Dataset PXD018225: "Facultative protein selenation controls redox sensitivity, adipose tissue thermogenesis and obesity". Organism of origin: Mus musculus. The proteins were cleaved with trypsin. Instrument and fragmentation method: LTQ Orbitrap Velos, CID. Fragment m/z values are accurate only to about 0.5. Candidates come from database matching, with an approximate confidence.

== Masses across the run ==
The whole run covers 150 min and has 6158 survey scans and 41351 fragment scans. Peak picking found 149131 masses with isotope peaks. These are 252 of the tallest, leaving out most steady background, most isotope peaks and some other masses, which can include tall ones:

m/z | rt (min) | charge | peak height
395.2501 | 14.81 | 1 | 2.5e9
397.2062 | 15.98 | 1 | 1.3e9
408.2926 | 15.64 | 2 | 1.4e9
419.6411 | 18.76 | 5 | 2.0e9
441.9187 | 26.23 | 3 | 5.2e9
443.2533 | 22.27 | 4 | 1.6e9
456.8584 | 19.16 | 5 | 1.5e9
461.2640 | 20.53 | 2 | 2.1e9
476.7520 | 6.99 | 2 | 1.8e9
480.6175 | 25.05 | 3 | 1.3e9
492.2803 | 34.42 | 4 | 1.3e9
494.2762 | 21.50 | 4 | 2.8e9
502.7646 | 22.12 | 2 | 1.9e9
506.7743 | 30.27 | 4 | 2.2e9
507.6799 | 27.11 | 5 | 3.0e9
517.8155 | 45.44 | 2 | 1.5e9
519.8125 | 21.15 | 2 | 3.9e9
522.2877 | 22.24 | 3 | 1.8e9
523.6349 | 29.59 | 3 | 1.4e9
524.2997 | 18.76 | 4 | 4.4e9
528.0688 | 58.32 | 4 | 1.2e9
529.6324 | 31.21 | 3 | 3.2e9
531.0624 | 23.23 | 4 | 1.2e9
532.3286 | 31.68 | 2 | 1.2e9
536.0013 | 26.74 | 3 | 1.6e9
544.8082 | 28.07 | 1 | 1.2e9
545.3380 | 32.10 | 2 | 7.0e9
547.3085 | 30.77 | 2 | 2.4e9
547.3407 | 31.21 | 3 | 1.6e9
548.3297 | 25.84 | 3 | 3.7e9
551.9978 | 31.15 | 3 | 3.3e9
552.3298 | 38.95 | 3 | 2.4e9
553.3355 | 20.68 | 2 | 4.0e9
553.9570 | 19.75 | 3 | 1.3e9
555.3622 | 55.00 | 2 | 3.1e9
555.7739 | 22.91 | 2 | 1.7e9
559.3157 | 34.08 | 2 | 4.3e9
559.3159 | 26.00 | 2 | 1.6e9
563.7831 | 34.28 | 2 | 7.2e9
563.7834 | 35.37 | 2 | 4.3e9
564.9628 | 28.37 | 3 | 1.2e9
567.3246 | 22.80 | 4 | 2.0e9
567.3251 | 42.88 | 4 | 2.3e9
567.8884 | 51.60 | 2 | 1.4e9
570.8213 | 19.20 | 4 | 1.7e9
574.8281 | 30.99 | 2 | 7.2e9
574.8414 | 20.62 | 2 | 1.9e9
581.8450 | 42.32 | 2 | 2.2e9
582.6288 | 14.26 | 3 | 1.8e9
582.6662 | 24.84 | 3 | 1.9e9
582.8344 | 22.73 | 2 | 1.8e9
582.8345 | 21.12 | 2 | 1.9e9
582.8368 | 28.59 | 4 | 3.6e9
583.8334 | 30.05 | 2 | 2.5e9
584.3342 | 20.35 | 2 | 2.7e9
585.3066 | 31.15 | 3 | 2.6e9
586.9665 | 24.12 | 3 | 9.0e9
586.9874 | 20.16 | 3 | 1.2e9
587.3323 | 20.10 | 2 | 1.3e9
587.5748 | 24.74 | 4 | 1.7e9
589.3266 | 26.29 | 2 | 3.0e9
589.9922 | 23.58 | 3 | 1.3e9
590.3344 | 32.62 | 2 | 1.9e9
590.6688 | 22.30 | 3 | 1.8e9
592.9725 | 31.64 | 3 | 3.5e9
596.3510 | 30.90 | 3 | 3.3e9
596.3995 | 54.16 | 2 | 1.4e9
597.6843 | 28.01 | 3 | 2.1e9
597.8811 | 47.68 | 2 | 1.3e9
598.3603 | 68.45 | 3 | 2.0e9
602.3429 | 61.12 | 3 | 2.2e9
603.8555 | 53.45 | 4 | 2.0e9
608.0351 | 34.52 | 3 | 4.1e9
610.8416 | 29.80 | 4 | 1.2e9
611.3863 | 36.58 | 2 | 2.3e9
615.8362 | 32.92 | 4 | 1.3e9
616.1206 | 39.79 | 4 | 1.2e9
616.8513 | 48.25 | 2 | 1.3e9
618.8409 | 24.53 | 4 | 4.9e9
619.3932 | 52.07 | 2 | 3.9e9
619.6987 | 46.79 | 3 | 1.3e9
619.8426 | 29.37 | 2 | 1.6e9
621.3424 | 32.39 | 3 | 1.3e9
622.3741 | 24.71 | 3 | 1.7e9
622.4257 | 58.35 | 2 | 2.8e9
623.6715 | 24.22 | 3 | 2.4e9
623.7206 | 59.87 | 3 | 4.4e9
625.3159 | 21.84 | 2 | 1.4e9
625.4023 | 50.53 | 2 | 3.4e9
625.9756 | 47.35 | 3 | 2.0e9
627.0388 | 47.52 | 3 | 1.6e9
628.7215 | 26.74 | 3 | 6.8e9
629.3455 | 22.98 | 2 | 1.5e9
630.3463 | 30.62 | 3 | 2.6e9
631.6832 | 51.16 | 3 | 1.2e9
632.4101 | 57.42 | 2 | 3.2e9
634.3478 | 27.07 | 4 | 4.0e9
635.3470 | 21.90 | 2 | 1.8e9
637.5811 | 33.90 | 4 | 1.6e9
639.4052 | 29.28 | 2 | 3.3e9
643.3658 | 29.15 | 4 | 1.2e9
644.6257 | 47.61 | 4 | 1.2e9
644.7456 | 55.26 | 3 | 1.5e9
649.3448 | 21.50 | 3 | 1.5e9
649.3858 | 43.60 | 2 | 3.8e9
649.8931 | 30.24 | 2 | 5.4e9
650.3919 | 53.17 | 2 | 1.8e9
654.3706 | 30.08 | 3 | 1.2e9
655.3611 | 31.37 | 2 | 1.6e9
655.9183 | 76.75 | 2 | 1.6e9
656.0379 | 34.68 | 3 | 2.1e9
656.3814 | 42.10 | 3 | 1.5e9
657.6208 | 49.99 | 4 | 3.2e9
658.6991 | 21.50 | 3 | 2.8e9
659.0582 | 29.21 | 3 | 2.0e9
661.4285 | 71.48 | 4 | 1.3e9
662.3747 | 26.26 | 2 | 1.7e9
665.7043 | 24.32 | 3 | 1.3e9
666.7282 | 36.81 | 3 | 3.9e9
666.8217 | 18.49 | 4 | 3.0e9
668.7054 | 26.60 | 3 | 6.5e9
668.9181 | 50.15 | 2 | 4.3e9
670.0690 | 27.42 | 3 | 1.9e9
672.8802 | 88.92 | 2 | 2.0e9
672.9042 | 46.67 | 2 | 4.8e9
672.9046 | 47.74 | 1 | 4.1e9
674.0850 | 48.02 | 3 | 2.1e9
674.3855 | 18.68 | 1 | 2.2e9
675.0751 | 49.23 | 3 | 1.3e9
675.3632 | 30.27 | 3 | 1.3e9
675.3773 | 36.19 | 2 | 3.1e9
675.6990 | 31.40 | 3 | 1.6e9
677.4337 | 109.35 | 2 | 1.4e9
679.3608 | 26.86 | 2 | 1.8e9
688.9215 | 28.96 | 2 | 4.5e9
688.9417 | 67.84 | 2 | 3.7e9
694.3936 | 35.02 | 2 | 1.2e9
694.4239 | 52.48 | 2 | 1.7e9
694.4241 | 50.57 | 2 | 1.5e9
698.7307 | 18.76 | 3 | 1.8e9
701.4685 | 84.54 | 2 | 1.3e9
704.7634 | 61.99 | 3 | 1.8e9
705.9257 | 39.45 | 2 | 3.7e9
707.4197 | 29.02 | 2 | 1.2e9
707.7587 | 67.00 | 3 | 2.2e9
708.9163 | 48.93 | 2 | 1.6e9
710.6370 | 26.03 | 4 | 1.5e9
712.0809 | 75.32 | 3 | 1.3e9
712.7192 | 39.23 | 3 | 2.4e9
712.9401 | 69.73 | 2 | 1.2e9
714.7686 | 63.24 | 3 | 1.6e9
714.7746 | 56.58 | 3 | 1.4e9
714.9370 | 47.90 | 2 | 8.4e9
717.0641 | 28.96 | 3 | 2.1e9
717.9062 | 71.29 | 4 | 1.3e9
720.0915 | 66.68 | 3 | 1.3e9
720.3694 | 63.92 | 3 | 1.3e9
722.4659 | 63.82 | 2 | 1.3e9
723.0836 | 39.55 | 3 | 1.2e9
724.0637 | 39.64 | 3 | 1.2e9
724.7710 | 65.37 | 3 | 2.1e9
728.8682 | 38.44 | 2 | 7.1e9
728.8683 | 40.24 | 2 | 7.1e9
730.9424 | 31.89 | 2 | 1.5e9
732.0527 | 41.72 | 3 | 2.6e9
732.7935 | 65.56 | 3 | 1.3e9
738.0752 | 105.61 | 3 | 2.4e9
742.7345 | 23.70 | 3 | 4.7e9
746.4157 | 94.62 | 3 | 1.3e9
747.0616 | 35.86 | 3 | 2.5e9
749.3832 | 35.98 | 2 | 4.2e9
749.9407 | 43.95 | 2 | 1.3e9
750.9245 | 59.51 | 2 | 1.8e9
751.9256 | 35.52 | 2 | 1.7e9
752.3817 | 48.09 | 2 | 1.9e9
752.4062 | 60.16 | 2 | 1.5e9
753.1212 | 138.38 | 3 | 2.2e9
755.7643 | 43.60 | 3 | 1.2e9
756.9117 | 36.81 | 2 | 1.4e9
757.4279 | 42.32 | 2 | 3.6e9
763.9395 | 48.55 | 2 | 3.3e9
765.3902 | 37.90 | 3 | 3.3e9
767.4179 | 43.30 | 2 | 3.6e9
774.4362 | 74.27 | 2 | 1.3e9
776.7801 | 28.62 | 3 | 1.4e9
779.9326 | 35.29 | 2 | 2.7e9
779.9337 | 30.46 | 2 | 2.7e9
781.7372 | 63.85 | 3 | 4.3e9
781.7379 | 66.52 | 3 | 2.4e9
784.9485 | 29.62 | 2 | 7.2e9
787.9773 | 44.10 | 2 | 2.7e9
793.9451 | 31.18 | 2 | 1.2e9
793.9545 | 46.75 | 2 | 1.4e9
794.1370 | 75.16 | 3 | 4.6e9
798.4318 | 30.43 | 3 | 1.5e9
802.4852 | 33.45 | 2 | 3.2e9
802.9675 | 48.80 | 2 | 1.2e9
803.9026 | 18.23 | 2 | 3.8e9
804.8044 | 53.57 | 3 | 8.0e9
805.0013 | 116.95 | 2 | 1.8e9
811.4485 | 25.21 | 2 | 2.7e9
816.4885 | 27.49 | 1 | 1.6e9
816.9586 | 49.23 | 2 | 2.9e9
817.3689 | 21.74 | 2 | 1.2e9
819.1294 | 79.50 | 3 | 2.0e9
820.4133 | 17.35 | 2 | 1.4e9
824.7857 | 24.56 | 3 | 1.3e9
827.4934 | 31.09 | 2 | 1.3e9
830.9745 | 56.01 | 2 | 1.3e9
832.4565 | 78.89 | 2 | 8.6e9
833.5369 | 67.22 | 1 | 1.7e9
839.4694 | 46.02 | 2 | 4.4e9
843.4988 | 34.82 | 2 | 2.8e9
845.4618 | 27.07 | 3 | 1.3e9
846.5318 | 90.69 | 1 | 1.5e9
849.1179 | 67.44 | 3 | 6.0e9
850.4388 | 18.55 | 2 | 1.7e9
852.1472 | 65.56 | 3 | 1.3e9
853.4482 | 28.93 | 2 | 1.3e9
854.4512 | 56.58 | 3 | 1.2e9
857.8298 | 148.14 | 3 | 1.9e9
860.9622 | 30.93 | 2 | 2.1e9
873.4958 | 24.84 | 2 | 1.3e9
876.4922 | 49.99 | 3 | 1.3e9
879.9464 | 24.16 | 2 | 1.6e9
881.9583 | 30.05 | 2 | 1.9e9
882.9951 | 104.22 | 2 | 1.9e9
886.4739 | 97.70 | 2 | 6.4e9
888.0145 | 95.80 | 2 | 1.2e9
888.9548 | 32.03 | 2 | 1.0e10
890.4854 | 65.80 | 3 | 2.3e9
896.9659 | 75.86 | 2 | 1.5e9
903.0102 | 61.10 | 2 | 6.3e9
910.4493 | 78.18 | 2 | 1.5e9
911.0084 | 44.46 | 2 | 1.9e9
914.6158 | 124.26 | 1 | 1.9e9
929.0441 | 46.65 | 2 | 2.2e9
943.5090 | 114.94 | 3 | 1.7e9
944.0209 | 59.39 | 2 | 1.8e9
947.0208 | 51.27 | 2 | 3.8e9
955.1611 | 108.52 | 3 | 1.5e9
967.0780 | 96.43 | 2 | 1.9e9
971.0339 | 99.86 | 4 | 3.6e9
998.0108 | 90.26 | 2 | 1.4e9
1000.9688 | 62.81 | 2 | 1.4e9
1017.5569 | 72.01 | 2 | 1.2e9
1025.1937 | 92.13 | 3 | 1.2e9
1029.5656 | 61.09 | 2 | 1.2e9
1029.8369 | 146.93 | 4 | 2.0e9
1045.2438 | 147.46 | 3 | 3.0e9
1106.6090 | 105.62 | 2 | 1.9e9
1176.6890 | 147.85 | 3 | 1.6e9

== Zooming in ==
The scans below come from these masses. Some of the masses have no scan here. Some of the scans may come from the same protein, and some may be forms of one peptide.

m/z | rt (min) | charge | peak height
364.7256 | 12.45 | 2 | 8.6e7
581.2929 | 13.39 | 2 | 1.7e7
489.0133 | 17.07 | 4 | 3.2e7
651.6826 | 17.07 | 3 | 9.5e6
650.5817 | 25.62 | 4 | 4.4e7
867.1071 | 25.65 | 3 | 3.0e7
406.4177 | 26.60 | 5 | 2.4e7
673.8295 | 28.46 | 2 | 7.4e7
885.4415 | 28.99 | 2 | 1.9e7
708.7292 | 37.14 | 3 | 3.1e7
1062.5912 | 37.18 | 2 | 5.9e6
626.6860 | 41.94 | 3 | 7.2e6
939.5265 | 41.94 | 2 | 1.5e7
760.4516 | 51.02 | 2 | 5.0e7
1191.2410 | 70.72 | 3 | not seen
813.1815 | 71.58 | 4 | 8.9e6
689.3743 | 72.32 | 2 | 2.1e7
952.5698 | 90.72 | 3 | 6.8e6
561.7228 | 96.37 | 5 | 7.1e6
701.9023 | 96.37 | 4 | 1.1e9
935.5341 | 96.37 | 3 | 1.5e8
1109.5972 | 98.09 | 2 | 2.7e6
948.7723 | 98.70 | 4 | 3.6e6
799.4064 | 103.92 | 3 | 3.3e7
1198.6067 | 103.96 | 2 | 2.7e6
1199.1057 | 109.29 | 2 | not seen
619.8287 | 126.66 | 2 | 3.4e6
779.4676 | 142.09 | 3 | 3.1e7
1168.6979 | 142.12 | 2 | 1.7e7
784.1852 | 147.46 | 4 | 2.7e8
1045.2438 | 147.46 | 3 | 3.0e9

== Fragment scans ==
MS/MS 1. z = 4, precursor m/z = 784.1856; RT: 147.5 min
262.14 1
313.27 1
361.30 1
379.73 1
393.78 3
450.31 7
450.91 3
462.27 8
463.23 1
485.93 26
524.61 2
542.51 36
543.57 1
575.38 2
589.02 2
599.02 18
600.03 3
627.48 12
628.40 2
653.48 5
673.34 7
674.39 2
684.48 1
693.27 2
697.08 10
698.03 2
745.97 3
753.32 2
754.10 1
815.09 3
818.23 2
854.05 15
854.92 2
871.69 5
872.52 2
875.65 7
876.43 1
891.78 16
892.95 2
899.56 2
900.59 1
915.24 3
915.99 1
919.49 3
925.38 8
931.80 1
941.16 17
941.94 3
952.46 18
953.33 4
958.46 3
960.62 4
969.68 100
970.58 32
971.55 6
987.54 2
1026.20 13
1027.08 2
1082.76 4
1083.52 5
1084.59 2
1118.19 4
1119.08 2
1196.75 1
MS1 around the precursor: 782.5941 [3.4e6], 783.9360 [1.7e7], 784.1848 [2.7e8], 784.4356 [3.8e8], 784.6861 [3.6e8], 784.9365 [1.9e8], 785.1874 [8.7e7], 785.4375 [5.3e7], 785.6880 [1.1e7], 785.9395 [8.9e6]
Peak identities:
- y4, 462.27
- y9^2, 653.48
- y10^2, 697.08
- y12^2, 818.23
- y13^2, 875.65
- y14^2, 941.16
- y15^2, 969.68
- y16^2, 1026.20
- y17^2, 1082.76
- y18^2, 1118.19
- y18^3, 745.97
- b4, 673.34
- b7^2, 485.93
- b8, 1083.52
- b8^2, 542.51
- b9^2, 599.02
- b10^2, 627.48
- b15^2, 915.24
- y15-H2O^2, 960.62
- b7-H2O, 952.46
- y4 13C, 463.23
- b4 13C, 674.39
- b7-H2O 13C, 953.33
- b8 13C, 1084.59
Assignment: [+229.1629]-SLQDIIAILGMDELSEEDK[+229.1629]LTVSR [99%]
Source protein: ATP synthase F(1) complex catalytic subunit beta, mitochondrial (Atp5f1b, P56480)

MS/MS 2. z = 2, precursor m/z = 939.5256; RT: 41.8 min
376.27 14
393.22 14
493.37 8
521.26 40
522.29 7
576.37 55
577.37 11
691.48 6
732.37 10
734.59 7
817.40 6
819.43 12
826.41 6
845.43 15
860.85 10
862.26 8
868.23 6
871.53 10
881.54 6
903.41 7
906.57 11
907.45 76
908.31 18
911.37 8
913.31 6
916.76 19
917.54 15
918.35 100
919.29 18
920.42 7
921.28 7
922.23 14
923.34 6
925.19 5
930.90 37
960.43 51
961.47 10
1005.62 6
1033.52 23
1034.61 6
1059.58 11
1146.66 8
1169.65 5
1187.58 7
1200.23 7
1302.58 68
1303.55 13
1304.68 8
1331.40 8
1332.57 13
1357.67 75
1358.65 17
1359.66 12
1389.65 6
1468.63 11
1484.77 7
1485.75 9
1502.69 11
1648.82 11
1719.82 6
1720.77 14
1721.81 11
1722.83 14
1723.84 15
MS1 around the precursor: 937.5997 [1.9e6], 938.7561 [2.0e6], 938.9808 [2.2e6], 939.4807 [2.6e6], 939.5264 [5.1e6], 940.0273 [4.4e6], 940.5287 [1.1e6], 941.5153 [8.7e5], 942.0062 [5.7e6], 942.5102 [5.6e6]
Peak identities:
- y1, 376.27
- y3, 576.37
- y4, 691.48
- y5, 819.43
- y6, 918.35
- y7, 1033.52
- y8, 1146.66
- y10, 1357.67
- y11, 1485.75
- b1, 393.22
- b2, 521.26
- b4, 732.37
- b5, 845.43
- b6, 960.43
- b7, 1059.58
- b8, 1187.58
- b9, 1302.58
- b10, 1389.65
- b11, 1502.69
- b8-H2O, 1169.65
- b11-H2O, 1484.77
- a2, 493.37
- a5, 817.40
- prec-H2O^2, 930.90
- b2 13C, 522.29
- y3 13C, 577.37
- y6 13C, 919.29
- b6 13C, 961.47
- y7 13C, 1034.61
- b9 13C, 1303.55
- y10 13C, 1358.65
Assignment: [+229.1629]-YQPNIDVQDSIK[+229.1629] [99%]
Source protein: CD109 antigen (Cd109, Q8R422)

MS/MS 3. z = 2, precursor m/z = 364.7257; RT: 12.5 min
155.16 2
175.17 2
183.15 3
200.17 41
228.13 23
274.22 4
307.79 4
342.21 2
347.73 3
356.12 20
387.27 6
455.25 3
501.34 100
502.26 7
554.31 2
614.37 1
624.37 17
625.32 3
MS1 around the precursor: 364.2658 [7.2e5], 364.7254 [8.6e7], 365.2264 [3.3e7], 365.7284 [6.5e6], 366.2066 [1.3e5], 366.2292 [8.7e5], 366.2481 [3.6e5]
Peak identities: none
Assignment: none found

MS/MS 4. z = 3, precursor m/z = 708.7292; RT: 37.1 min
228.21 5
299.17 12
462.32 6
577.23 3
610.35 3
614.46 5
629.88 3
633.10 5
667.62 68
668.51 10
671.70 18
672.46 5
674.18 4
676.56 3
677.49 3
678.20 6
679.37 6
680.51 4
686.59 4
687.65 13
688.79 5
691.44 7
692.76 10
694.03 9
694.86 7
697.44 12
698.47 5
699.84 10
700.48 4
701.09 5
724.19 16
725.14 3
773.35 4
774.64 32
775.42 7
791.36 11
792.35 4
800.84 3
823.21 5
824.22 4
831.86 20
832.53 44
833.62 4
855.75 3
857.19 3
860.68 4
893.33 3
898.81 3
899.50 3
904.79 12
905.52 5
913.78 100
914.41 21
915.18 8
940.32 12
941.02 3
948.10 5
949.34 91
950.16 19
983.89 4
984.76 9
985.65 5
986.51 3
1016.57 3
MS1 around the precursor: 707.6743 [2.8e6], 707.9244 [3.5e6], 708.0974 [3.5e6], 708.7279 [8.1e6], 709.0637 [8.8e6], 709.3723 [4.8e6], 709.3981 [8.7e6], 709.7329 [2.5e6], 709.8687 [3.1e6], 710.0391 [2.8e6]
Peak identities:
- y11^2, 667.62
- y12^2, 724.19
- y13^2, 774.64
- y14^2, 831.86
- y15^2, 913.78
- y16^2, 949.34
- b2, 228.21
- b3, 299.17
- b4, 462.32
- b5, 577.23
- b6, 678.20
- b7, 791.36
- y15-H2O^2, 904.79
- b7-H2O, 773.35
- b7 13C, 792.35
Assignment: NLAYDTLPVVVHGNGPTK[+229.1629] [90%]
Source protein: Procollagen-lysine,2-oxoglutarate 5-dioxygenase 1 (Plod1, Q9R0E2)

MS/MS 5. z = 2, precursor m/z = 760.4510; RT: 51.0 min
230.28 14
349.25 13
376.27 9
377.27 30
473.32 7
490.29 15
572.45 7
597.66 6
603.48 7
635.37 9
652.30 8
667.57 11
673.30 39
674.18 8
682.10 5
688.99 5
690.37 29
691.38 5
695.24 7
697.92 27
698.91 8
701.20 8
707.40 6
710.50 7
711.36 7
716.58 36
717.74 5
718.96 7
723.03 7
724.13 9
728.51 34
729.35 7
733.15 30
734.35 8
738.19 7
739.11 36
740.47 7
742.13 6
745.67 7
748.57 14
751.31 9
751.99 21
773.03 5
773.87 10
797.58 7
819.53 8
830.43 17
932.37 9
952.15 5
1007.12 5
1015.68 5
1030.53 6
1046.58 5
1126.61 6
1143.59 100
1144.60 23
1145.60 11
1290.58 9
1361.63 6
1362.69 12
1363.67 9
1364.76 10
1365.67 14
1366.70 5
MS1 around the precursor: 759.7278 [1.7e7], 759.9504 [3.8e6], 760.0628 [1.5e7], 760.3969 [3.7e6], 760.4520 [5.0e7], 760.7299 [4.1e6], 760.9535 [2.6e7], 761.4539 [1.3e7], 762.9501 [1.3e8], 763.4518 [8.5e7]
Peak identities:
- y1, 376.27
- y2, 490.29
- y3, 603.48
- y4, 690.37
- y5, 819.53
- y7, 1046.58
- y8, 1143.59
- y8^2, 572.45
- b1, 377.27
- b5, 830.43
- b7, 1030.53
- b8, 1144.60
- y2-NH3, 473.32
- a1, 349.25
- prec-H2O^2, 751.31
- y4 13C, 691.38
- b8 13C, 1145.60
Assignment: [+229.1629]-FPNLESINK[+229.1629] [99%]
Source protein: Erbin (Erbin, Q80TH2)

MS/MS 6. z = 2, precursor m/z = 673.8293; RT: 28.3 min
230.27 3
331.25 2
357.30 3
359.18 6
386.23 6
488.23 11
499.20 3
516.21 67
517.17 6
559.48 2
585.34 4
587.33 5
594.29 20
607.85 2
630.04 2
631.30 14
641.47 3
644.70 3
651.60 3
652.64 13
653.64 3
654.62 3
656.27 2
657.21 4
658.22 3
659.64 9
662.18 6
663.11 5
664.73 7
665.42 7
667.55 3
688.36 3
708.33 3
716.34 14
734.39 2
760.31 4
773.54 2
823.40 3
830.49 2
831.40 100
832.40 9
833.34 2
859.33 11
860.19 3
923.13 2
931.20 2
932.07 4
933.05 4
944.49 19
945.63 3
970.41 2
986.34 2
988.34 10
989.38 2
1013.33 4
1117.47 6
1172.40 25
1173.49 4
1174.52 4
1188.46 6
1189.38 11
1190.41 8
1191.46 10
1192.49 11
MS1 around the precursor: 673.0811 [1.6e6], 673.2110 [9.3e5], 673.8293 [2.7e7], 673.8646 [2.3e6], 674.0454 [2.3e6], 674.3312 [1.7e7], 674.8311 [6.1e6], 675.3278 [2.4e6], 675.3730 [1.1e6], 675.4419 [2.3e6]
Peak identities:
- y3, 516.21
- y4, 631.30
- y5, 760.31
- y6, 859.33
- y7, 988.34
- b1, 359.18
- b2, 488.23
- b3, 587.33
- b4, 716.34
- b5, 831.40
- b6, 944.49
- b7, 1172.40
- y3-NH3, 499.20
- y7-H2O, 970.41
- a1, 331.25
- a4, 688.36
- y3 13C, 517.17
- b5 13C, 832.40
- y6 13C, 860.19
- b6 13C, 945.63
- y7 13C, 989.38
- b7 13C, 1173.49
Assignment: [+229.1629]-EEVEDLC[+125.0477]R [99%]
Source protein: Delta-1-pyrroline-5-carboxylate synthase (Aldh18a1, Q9Z110)

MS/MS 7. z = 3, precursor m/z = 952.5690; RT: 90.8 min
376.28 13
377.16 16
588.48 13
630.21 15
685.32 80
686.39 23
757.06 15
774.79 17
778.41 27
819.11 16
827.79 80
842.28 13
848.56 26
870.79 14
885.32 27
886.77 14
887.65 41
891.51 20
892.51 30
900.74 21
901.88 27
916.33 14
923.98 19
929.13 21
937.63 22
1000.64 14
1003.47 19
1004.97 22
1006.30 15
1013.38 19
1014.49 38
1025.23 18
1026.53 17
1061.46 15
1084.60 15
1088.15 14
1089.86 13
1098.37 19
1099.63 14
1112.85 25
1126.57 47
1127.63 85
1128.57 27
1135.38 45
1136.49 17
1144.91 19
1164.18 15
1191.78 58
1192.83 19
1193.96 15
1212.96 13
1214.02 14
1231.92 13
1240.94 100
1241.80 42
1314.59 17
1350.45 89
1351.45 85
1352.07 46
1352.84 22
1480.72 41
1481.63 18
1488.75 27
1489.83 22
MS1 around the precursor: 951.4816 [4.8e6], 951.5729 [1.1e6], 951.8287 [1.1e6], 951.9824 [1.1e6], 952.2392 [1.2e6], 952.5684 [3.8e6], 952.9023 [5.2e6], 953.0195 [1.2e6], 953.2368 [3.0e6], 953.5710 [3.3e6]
Peak identities:
- y1, 376.28
- y3, 588.48
- y13^2, 1013.38
- y14^2, 1191.78
- b1, 377.16
- b13^3, 757.06
- b15^2, 1240.94
- b15^3, 827.79
- y5 or y10^2, 848.56
Assignment: [+229.1629]-FPK[+229.1629]EEAVIDK[+229.1629]YMELVK[+229.1629] [65%]; another sequence or form [35%]
Source protein: All-trans-retinol 13,14-reductase (Retsat, Q64FW2), if the peptide is right

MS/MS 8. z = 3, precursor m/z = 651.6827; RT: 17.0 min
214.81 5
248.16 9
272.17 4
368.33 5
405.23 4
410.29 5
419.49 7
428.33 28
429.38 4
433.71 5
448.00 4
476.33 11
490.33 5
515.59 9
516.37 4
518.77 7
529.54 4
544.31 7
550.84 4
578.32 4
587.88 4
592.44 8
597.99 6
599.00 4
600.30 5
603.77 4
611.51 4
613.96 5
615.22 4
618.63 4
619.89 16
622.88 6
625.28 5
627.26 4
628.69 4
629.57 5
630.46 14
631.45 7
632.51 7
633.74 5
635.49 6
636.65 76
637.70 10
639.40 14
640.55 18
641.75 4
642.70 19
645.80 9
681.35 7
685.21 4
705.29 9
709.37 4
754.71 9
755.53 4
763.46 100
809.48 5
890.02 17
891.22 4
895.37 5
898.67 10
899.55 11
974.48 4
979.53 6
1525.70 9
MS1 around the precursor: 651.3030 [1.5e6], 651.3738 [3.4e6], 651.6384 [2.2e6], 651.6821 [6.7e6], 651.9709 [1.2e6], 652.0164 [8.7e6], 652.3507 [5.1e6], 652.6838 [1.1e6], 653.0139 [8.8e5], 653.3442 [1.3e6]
Peak identities:
- y3, 428.33
- y3^2, 214.81
- y4^2, 272.17
- y8, 974.48
- y11^2, 636.65
- y12^2, 705.29
- b4, 681.35
- b5, 809.48
- b5^2, 405.23
- b6^2, 433.71
- b7, 979.53
- b7^2, 490.33
- b8^2, 518.77
- b9^2, 592.44
- b12, 1525.70
- b12^2, 763.46
- b14^2, 890.02
- y3-H2O, 410.29
- y5-H2O, 639.40
- y7-H2O, 899.55
- prec-H2O^3, 645.80
- y3 13C, 429.38
Assignment: [+229.1629]-ANEHQGIGFLNDPRR [99%]
Source protein: Regulator of nonsense transcripts 1 (Upf1, Q9EPU0)

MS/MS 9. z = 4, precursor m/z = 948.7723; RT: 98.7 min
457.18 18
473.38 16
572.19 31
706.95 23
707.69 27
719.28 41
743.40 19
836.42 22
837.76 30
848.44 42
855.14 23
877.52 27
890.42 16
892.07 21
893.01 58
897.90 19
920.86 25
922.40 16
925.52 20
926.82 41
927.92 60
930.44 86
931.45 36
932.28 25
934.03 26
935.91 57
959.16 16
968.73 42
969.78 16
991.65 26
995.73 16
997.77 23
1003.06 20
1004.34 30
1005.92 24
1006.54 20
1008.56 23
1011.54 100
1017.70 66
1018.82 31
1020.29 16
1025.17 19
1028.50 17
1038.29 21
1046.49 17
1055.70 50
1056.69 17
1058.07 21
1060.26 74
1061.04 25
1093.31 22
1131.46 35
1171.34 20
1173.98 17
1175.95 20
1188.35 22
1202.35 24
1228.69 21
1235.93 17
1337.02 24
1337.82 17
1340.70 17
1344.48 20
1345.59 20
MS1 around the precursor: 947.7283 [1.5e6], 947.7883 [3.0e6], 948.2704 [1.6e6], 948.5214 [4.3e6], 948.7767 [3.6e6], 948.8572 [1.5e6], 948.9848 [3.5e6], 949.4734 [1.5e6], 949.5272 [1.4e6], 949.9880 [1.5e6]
Peak identities: none
Assignment: not identified

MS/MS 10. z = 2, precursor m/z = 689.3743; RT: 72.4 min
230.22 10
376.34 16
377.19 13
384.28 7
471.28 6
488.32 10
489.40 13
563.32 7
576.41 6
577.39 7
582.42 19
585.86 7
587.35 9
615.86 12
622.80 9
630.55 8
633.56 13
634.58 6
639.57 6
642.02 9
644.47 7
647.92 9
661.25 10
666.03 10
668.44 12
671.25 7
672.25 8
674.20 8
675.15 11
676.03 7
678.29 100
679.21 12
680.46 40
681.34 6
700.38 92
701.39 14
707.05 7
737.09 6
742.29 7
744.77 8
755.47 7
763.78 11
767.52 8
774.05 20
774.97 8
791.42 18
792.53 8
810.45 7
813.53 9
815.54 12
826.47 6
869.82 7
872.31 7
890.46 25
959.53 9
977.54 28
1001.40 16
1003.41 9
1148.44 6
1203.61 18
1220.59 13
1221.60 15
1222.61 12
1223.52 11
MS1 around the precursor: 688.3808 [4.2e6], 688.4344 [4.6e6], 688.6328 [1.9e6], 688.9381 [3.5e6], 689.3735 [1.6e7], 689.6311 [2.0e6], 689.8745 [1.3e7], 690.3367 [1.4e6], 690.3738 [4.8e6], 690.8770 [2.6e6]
Peak identities:
- y4, 488.32
- y5, 587.35
- y6, 700.38
- y7, 815.54
- y8, 1001.40
- b1, 377.19
- b2, 563.32
- b3, 678.29
- b4, 791.42
- b5, 890.46
- b6, 977.54
- b8, 1203.61
- y3-NH3, 384.28
- y4-NH3, 471.28
- b6-H2O, 959.53
- prec-H2O^2, 680.46
- b3 13C, 679.21
- y6 13C, 701.39
- b4 13C, 792.53
Assignment: [+229.1629]-FWDLVSPER [99%]
Source protein: Phosphoinositide 3-kinase regulatory subunit 4 (Pik3r4, Q8VD65)

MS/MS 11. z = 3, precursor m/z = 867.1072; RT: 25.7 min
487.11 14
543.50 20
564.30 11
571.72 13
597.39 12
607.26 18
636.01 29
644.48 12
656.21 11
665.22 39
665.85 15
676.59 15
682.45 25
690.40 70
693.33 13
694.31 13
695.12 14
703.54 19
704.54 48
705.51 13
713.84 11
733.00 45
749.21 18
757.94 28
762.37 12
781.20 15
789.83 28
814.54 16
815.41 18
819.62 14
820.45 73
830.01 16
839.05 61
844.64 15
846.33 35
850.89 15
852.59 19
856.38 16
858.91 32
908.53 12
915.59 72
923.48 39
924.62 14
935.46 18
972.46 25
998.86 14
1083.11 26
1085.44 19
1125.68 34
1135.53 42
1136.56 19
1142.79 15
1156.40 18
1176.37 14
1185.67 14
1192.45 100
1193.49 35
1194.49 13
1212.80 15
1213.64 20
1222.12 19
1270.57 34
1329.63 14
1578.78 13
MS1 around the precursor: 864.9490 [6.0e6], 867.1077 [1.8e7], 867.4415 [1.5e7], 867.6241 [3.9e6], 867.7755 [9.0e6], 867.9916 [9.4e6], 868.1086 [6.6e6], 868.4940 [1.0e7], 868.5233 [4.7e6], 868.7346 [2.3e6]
Peak identities:
- y4, 564.30
- y5, 693.33
- y7, 923.48
- y9, 1135.53
- y10, 1192.45
- y11, 1329.63
- y11^2, 665.22
- y12^2, 694.31
- y14^2, 757.94
- y15^2, 814.54
- b7, 972.46
- b8, 1085.44
- b9^2, 571.72
- b10, 1213.64
- b10^2, 607.26
- b11, 1270.57
- b11^2, 636.01
- b12^2, 704.54
- b13^2, 733.00
- b15^2, 839.05
- b19^2, 1083.11
- b20^2, 1156.40
- b6-NH3, 856.38
- b15-H2O^2, 830.01
- a10, 1185.67
- b8^2 or y15^3, 543.50
- y7 13C, 924.62
- y9 13C, 1136.56
- y10 13C, 1193.49
Assignment: [+229.1629]-REEGTAVLGAGHGPDTEEEFLR [99%]
Source protein: Family with sequence similarity 98, member C (Fam98c, E9PYD1)

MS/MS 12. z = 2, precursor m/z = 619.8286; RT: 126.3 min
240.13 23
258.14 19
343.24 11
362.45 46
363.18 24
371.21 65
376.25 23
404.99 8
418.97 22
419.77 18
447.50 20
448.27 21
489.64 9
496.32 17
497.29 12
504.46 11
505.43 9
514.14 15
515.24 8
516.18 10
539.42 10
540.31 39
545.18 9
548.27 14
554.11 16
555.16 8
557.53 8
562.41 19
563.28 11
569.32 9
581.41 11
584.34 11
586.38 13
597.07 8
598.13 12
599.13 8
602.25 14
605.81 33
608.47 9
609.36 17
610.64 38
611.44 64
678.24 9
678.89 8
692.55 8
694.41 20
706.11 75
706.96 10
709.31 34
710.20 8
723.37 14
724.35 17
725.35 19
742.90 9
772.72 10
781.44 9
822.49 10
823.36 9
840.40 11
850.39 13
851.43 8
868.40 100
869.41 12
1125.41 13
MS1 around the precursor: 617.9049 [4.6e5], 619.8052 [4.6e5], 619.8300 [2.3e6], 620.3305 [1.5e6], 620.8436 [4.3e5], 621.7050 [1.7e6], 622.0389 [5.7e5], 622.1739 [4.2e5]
Peak identities: none
Assignment: not identified

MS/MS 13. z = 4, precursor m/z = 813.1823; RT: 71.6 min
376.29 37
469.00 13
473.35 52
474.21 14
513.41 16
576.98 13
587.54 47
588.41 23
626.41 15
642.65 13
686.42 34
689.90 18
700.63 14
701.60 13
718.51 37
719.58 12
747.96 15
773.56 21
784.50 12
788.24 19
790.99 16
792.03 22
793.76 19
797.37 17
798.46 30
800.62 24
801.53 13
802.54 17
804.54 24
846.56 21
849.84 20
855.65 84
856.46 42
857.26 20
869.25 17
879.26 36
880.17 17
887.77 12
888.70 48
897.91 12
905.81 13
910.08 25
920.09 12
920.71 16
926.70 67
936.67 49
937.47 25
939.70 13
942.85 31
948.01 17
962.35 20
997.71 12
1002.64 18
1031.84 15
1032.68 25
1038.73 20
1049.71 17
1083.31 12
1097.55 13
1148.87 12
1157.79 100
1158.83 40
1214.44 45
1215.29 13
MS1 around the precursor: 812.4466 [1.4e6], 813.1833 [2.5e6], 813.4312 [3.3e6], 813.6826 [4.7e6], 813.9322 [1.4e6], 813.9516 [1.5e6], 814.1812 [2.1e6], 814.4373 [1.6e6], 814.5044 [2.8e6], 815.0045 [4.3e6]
Peak identities:
- y1, 376.29
- y2, 473.35
- y4, 686.42
- y6, 936.67
- y6^2, 469.00
- y8^2, 576.98
- y10^2, 689.90
- y15^2, 1038.73
- b12^2, 1049.71
- b14^2, 1157.79
- b15^2, 1214.44
- b16^3, 855.65
- b18^3, 926.70
- b1 or y3, 587.54
- y19^3 or b17^3, 888.70
- y2 13C, 474.21
- y6 13C, 937.47
Assignment: [+229.1629]-K[+229.1629]FVLC[+125.0477]PEC[+125.0477]ENPETDLHVNPK[+229.1629] [99%]
Source protein: Eukaryotic translation initiation factor 5 (Eif5, P59325)

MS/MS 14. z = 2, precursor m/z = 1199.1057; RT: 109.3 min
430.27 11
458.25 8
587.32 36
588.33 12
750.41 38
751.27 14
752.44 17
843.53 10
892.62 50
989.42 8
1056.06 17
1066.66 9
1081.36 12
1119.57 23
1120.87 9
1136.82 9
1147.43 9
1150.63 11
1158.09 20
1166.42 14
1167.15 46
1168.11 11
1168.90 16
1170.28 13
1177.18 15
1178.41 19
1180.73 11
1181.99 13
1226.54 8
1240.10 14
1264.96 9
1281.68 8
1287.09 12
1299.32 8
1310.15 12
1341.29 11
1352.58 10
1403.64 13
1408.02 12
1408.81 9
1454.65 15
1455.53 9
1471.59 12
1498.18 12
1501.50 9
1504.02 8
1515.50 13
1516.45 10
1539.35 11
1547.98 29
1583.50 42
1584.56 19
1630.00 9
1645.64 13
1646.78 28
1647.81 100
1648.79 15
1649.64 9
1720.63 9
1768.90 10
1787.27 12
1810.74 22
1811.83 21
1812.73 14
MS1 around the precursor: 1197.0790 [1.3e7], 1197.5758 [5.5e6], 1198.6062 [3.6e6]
Peak identities:
- y6, 752.44
- y10, 1180.73
- y14, 1647.81
- y15, 1810.74
- b1, 458.25
- b2, 587.32
- b3, 750.41
- b6, 989.42
- b9, 1403.64
- b11, 1645.64
- a1, 430.27
- b2 13C, 588.33
- b3 13C, 751.27
- y14 13C, 1648.79
- y15 13C, 1811.83
Assignment: [+229.1629]-C[+125.0477]EYPAAC[+125.0477]N[+0.9840]ALETLLIHR [55%]; another sequence or form [45%]
Source protein: Delta-1-pyrroline-5-carboxylate synthase (Aldh18a1, Q9Z110), if the peptide is right

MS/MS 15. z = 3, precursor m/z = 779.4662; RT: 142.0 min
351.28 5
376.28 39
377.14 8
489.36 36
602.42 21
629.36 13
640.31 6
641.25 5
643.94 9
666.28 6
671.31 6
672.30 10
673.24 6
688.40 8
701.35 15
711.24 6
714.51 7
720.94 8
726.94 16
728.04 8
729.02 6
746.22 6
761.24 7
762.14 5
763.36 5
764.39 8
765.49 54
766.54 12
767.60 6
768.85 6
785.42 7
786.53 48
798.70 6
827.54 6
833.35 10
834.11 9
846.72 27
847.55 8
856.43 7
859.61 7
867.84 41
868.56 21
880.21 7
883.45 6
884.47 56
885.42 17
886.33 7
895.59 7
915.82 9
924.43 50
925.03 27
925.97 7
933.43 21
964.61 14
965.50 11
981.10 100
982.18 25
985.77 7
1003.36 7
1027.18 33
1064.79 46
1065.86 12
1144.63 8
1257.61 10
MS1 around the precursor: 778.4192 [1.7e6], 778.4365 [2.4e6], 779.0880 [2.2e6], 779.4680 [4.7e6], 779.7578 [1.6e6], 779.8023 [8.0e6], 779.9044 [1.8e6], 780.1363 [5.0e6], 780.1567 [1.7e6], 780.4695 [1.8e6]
Peak identities:
- y1, 376.28
- y2, 489.36
- y3, 602.42
- y4, 765.49
- y10^2, 726.94
- y12^2, 833.35
- b4, 671.31
- b5, 785.42
- b6, 884.47
- b8, 1144.63
- b9, 1257.61
- b9^2, 629.36
- b12^2, 786.53
- b13^2, 867.84
- b14^2, 924.43
- b15^2, 981.10
- b7-NH3, 964.61
- b11-H2O^2, 720.94
- y1 13C, 377.14
- y4 13C, 766.54
- b6 13C, 885.42
- b7-NH3 13C, 965.50
Assignment: [+229.1629]-VGVWNVPYISNIYLIK[+229.1629] [99%]
Source protein: Procollagen-lysine,2-oxoglutarate 5-dioxygenase 1 (Plod1, Q9R0E2)

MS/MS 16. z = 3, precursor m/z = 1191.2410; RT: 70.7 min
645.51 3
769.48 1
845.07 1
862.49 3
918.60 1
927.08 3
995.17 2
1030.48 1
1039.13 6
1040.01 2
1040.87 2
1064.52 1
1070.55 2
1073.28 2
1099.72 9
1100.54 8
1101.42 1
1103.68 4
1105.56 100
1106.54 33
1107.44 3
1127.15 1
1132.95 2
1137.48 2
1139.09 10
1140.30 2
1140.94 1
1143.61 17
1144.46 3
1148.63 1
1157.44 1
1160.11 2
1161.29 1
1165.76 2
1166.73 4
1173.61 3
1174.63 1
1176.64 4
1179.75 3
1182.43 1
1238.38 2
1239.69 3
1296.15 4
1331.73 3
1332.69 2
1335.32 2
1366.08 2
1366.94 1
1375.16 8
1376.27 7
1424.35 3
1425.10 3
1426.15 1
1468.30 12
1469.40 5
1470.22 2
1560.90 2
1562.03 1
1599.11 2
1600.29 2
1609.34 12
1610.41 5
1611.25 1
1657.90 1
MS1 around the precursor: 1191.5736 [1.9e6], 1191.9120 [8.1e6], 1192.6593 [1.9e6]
Peak identities:
- y3, 645.51
- y7, 1105.56
- y12^2, 862.49
- y13^2, 927.08
- y15^2, 1039.13
- y16^2, 1103.68
- y17^2, 1139.09
- y20^2, 1296.15
- y21^2, 1331.73
- y22^2, 1375.16
- y24^2, 1468.30
- y27^2, 1609.34
- y29^3, 1143.61
- y28-H2O^3, 1099.72
- y7 13C, 1106.54
Assignment: [+42.0106]-TNPPGQSVSANTVAESHEGEFGC[+125.0477]TLMDLRK[+229.1629] [99%]
Source protein: Calcium-transporting ATPase (Atp2b4, E9Q828)

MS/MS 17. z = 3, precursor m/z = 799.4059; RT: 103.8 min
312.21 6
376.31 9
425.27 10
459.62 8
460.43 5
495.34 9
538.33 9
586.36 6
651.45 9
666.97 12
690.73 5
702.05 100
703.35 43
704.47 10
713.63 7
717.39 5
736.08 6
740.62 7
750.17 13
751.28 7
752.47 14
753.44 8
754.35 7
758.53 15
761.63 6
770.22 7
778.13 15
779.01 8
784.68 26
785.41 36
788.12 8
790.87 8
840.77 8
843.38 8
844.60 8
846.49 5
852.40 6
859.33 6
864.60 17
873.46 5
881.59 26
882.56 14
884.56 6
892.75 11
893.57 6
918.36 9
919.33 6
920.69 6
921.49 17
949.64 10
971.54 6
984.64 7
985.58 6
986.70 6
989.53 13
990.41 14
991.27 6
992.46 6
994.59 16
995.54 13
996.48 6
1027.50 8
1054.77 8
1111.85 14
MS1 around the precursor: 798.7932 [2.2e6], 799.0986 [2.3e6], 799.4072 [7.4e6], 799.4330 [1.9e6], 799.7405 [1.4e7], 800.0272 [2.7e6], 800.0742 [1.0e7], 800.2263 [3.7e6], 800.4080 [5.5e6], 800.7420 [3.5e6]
Peak identities:
- y2, 312.21
- y3, 425.27
- y4, 538.33
- y5, 651.45
- y6, 752.47
- y7, 881.59
- y8, 994.59
- b5, 918.36
- b6, 989.53
- b6^2, 495.34
- b9^2, 702.05
- b10^2, 758.53
- b12^2, 873.46
- b16^2, 1111.85
- b6-H2O, 971.54
- y6 13C, 753.44
- y7 13C, 882.56
- b5 13C, 919.33
- y8 13C, 995.54
Assignment: [+229.1629]-C[+125.0477]EYPAAC[+125.0477]NALETLLIHR [99%]
Source protein: Delta-1-pyrroline-5-carboxylate synthase (Aldh18a1, Q9Z110)

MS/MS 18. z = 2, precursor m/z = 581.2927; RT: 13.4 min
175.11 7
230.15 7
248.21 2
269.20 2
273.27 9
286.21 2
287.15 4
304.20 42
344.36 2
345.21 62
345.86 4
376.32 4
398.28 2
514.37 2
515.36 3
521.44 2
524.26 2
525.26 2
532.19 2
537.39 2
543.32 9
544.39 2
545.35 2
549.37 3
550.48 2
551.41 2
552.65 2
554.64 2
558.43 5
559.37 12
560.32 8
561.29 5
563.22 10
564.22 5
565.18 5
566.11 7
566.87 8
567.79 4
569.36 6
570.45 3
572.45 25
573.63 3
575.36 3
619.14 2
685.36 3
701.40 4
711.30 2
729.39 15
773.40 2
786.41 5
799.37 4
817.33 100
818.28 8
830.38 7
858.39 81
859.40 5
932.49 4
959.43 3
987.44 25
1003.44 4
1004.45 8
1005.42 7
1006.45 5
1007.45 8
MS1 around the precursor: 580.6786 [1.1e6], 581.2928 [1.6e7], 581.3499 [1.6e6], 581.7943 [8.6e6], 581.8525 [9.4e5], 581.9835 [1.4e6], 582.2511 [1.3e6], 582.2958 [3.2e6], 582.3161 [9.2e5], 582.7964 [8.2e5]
Peak identities:
- y1, 175.11
- y2, 304.20
- y6, 817.33
- b1, 345.21
- b3, 543.32
- b4, 729.39
- b5, 858.39
- b6, 987.44
- y2-H2O, 286.21
- y2-NH3, 287.15
- y6-H2O, 799.37
- b3-H2O, 525.26
- b4-H2O, 711.30
- a3, 515.36
- a4, 701.40
- a5, 830.38
- a6, 959.43
- prec-H2O^2, 572.45
- b3 13C, 544.39
- y6 13C, 818.28
- b5 13C, 859.40
Assignment: [+229.1629]-DPTWEER [99%]
Source protein: All-trans-retinol 13,14-reductase (Retsat, Q64FW2)

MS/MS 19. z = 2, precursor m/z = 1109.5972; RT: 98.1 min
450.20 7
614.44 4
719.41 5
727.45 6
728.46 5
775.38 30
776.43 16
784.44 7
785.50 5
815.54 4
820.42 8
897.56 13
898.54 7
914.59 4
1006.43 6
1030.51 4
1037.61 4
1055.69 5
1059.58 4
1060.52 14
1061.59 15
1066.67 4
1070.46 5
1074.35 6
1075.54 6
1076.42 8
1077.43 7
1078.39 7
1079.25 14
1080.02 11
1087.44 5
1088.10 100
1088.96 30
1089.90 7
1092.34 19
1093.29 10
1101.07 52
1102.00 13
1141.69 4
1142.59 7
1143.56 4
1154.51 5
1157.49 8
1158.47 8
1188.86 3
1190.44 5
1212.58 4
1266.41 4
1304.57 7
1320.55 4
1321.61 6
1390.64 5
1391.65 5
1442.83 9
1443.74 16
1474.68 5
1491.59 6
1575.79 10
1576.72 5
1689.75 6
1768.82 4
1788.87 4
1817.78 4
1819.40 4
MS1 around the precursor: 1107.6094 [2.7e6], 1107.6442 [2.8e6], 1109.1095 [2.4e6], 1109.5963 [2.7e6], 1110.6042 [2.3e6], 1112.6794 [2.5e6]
Peak identities: none
Assignment: no confident match

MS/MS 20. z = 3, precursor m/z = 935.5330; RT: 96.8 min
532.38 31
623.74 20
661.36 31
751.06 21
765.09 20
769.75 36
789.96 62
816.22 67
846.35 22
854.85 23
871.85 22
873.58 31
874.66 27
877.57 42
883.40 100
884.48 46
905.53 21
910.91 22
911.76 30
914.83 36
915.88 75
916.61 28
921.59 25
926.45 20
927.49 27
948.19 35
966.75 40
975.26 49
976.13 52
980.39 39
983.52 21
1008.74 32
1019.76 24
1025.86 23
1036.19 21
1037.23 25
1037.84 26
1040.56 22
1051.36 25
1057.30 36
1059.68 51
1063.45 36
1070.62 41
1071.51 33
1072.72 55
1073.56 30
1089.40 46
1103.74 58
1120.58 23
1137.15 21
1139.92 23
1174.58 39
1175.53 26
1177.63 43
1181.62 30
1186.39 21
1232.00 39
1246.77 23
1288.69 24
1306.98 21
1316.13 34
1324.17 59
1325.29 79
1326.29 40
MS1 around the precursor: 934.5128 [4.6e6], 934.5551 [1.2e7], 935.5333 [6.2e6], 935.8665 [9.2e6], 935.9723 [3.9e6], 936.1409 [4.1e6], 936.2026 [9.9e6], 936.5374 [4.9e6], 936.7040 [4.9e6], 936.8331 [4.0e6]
Peak identities:
- y2, 532.38
- y3, 661.36
- y6, 1246.77
- y10^2, 816.22
- y13^2, 966.75
- y17^2, 1181.62
- y18^2, 1232.00
- b9, 1174.58
- b16^2, 1072.72
- b17^2, 1137.15
- b18^2, 1316.13
- b10^2 or y6^2, 623.74
- y11^2 or b6, 873.58
- y15^2 or b8, 1059.68
- b9 13C, 1175.53
Assignment: [+229.1629]-LTGWADVSDALAELK[+229.1629]DEK[+229.1629]R [99%]
Source protein: Solute carrier family 2, facilitated glucose transporter member 4 (Slc2a4, P14142)

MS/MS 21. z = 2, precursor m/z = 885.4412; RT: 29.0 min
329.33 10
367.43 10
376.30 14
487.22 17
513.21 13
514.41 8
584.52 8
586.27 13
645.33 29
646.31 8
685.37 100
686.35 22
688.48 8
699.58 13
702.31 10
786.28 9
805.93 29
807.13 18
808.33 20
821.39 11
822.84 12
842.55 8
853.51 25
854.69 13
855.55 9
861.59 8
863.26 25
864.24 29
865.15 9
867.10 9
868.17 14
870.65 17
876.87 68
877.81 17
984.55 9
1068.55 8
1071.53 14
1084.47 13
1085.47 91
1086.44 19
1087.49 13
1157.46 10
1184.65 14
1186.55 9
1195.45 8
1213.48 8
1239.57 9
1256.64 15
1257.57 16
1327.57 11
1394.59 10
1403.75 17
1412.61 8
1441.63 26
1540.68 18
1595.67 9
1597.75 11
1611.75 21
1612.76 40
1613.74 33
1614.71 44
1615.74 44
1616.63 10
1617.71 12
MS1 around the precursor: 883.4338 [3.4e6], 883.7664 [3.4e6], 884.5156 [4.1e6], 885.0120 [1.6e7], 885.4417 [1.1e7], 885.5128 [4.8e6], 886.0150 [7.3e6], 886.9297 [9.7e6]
Peak identities:
- y5, 513.21
- y7, 685.37
- y10, 1157.46
- y12, 1327.57
- b7, 1085.47
- b8, 1186.55
- b9, 1257.57
- b13, 1595.67
- b7-NH3, 1068.55
- b9-H2O, 1239.57
- b1 or y3, 329.33
- y13 or b11, 1441.63
- prec-H2O^2, 876.87
- y7 13C, 686.35
- b7 13C, 1086.44
Assignment: [+229.1629]-VNGLC[+125.0477]EDTAPSPGR [99%]
Source protein: Erbin (Erbin, Q80TH2)

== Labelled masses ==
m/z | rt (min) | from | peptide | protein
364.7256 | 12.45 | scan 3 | unknown | -
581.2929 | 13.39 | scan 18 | [+229.1629]-DPTWEER | Retsat
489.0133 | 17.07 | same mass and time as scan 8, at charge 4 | [+229.1629]-ANEHQGIGFLNDPRR | Upf1
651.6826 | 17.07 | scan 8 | [+229.1629]-ANEHQGIGFLNDPRR | Upf1
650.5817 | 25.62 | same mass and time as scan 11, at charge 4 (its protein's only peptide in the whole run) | [+229.1629]-REEGTAVLGAGHGPDTEEEFLR | Fam98c (rests on one peptide)
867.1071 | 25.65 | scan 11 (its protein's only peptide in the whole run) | [+229.1629]-REEGTAVLGAGHGPDTEEEFLR | Fam98c (rests on one peptide)
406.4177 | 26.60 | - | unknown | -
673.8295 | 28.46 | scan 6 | [+229.1629]-EEVEDLC[+125.0477]R | Aldh18a1
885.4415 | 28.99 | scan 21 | [+229.1629]-VNGLC[+125.0477]EDTAPSPGR | Erbin
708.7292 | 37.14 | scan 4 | NLAYDTLPVVVHGNGPTK[+229.1629] | Plod1
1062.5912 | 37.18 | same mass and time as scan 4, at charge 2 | NLAYDTLPVVVHGNGPTK[+229.1629] | Plod1
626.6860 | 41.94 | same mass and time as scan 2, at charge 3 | [+229.1629]-YQPNIDVQDSIK[+229.1629] | Cd109
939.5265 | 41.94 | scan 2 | [+229.1629]-YQPNIDVQDSIK[+229.1629] | Cd109
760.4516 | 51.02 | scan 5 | [+229.1629]-FPNLESINK[+229.1629] | Erbin
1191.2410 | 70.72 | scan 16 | [+42.0106]-TNPPGQSVSANTVAESHEGEFGC[+125.0477]TLMDLRK[+229.1629] | Atp2b4
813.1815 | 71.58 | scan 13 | [+229.1629]-K[+229.1629]FVLC[+125.0477]PEC[+125.0477]ENPETDLHVNPK[+229.1629] | Eif5
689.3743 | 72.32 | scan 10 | [+229.1629]-FWDLVSPER | Pik3r4
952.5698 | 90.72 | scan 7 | [+229.1629]-FPK[+229.1629]EEAVIDK[+229.1629]YMELVK[+229.1629] (uncertain) | Retsat, if the peptide is right
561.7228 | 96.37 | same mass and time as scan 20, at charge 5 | [+229.1629]-LTGWADVSDALAELK[+229.1629]DEK[+229.1629]R | Slc2a4
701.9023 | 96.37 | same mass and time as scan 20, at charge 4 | [+229.1629]-LTGWADVSDALAELK[+229.1629]DEK[+229.1629]R | Slc2a4
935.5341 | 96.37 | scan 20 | [+229.1629]-LTGWADVSDALAELK[+229.1629]DEK[+229.1629]R | Slc2a4
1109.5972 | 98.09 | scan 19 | unknown | -
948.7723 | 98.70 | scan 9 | unknown | -
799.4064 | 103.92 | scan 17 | [+229.1629]-C[+125.0477]EYPAAC[+125.0477]NALETLLIHR | Aldh18a1
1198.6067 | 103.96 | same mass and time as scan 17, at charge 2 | [+229.1629]-C[+125.0477]EYPAAC[+125.0477]NALETLLIHR | Aldh18a1
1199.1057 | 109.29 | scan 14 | [+229.1629]-C[+125.0477]EYPAAC[+125.0477]N[+0.9840]ALETLLIHR (uncertain) | Aldh18a1, if the peptide is right
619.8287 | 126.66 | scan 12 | unknown | -
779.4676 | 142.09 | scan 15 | [+229.1629]-VGVWNVPYISNIYLIK[+229.1629] | Plod1
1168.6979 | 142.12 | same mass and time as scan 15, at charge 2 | [+229.1629]-VGVWNVPYISNIYLIK[+229.1629] | Plod1
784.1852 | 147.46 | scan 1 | [+229.1629]-SLQDIIAILGMDELSEEDK[+229.1629]LTVSR | Atp5f1b
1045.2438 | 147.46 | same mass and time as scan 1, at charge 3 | [+229.1629]-SLQDIIAILGMDELSEEDK[+229.1629]LTVSR | Atp5f1b

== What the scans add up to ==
- Scans 4 and 15: 2 peptides of Procollagen-lysine,2-oxoglutarate 5-dioxygenase 1 (Plod1, Q9R0E2). These scans cover residues 231-248 and 444-459 of its 728 residues.
- Scans 5 and 21: 2 peptides of Erbin (Erbin, Q80TH2). These scans cover residues 810-832 of its 1402 residues.
- Scans 6 and 17: 2 peptides of Delta-1-pyrroline-5-carboxylate synthase (Aldh18a1, Q9Z110). These scans cover residues 540-547 and 606-622 of its 795 residues. Scan 14 may belong here too.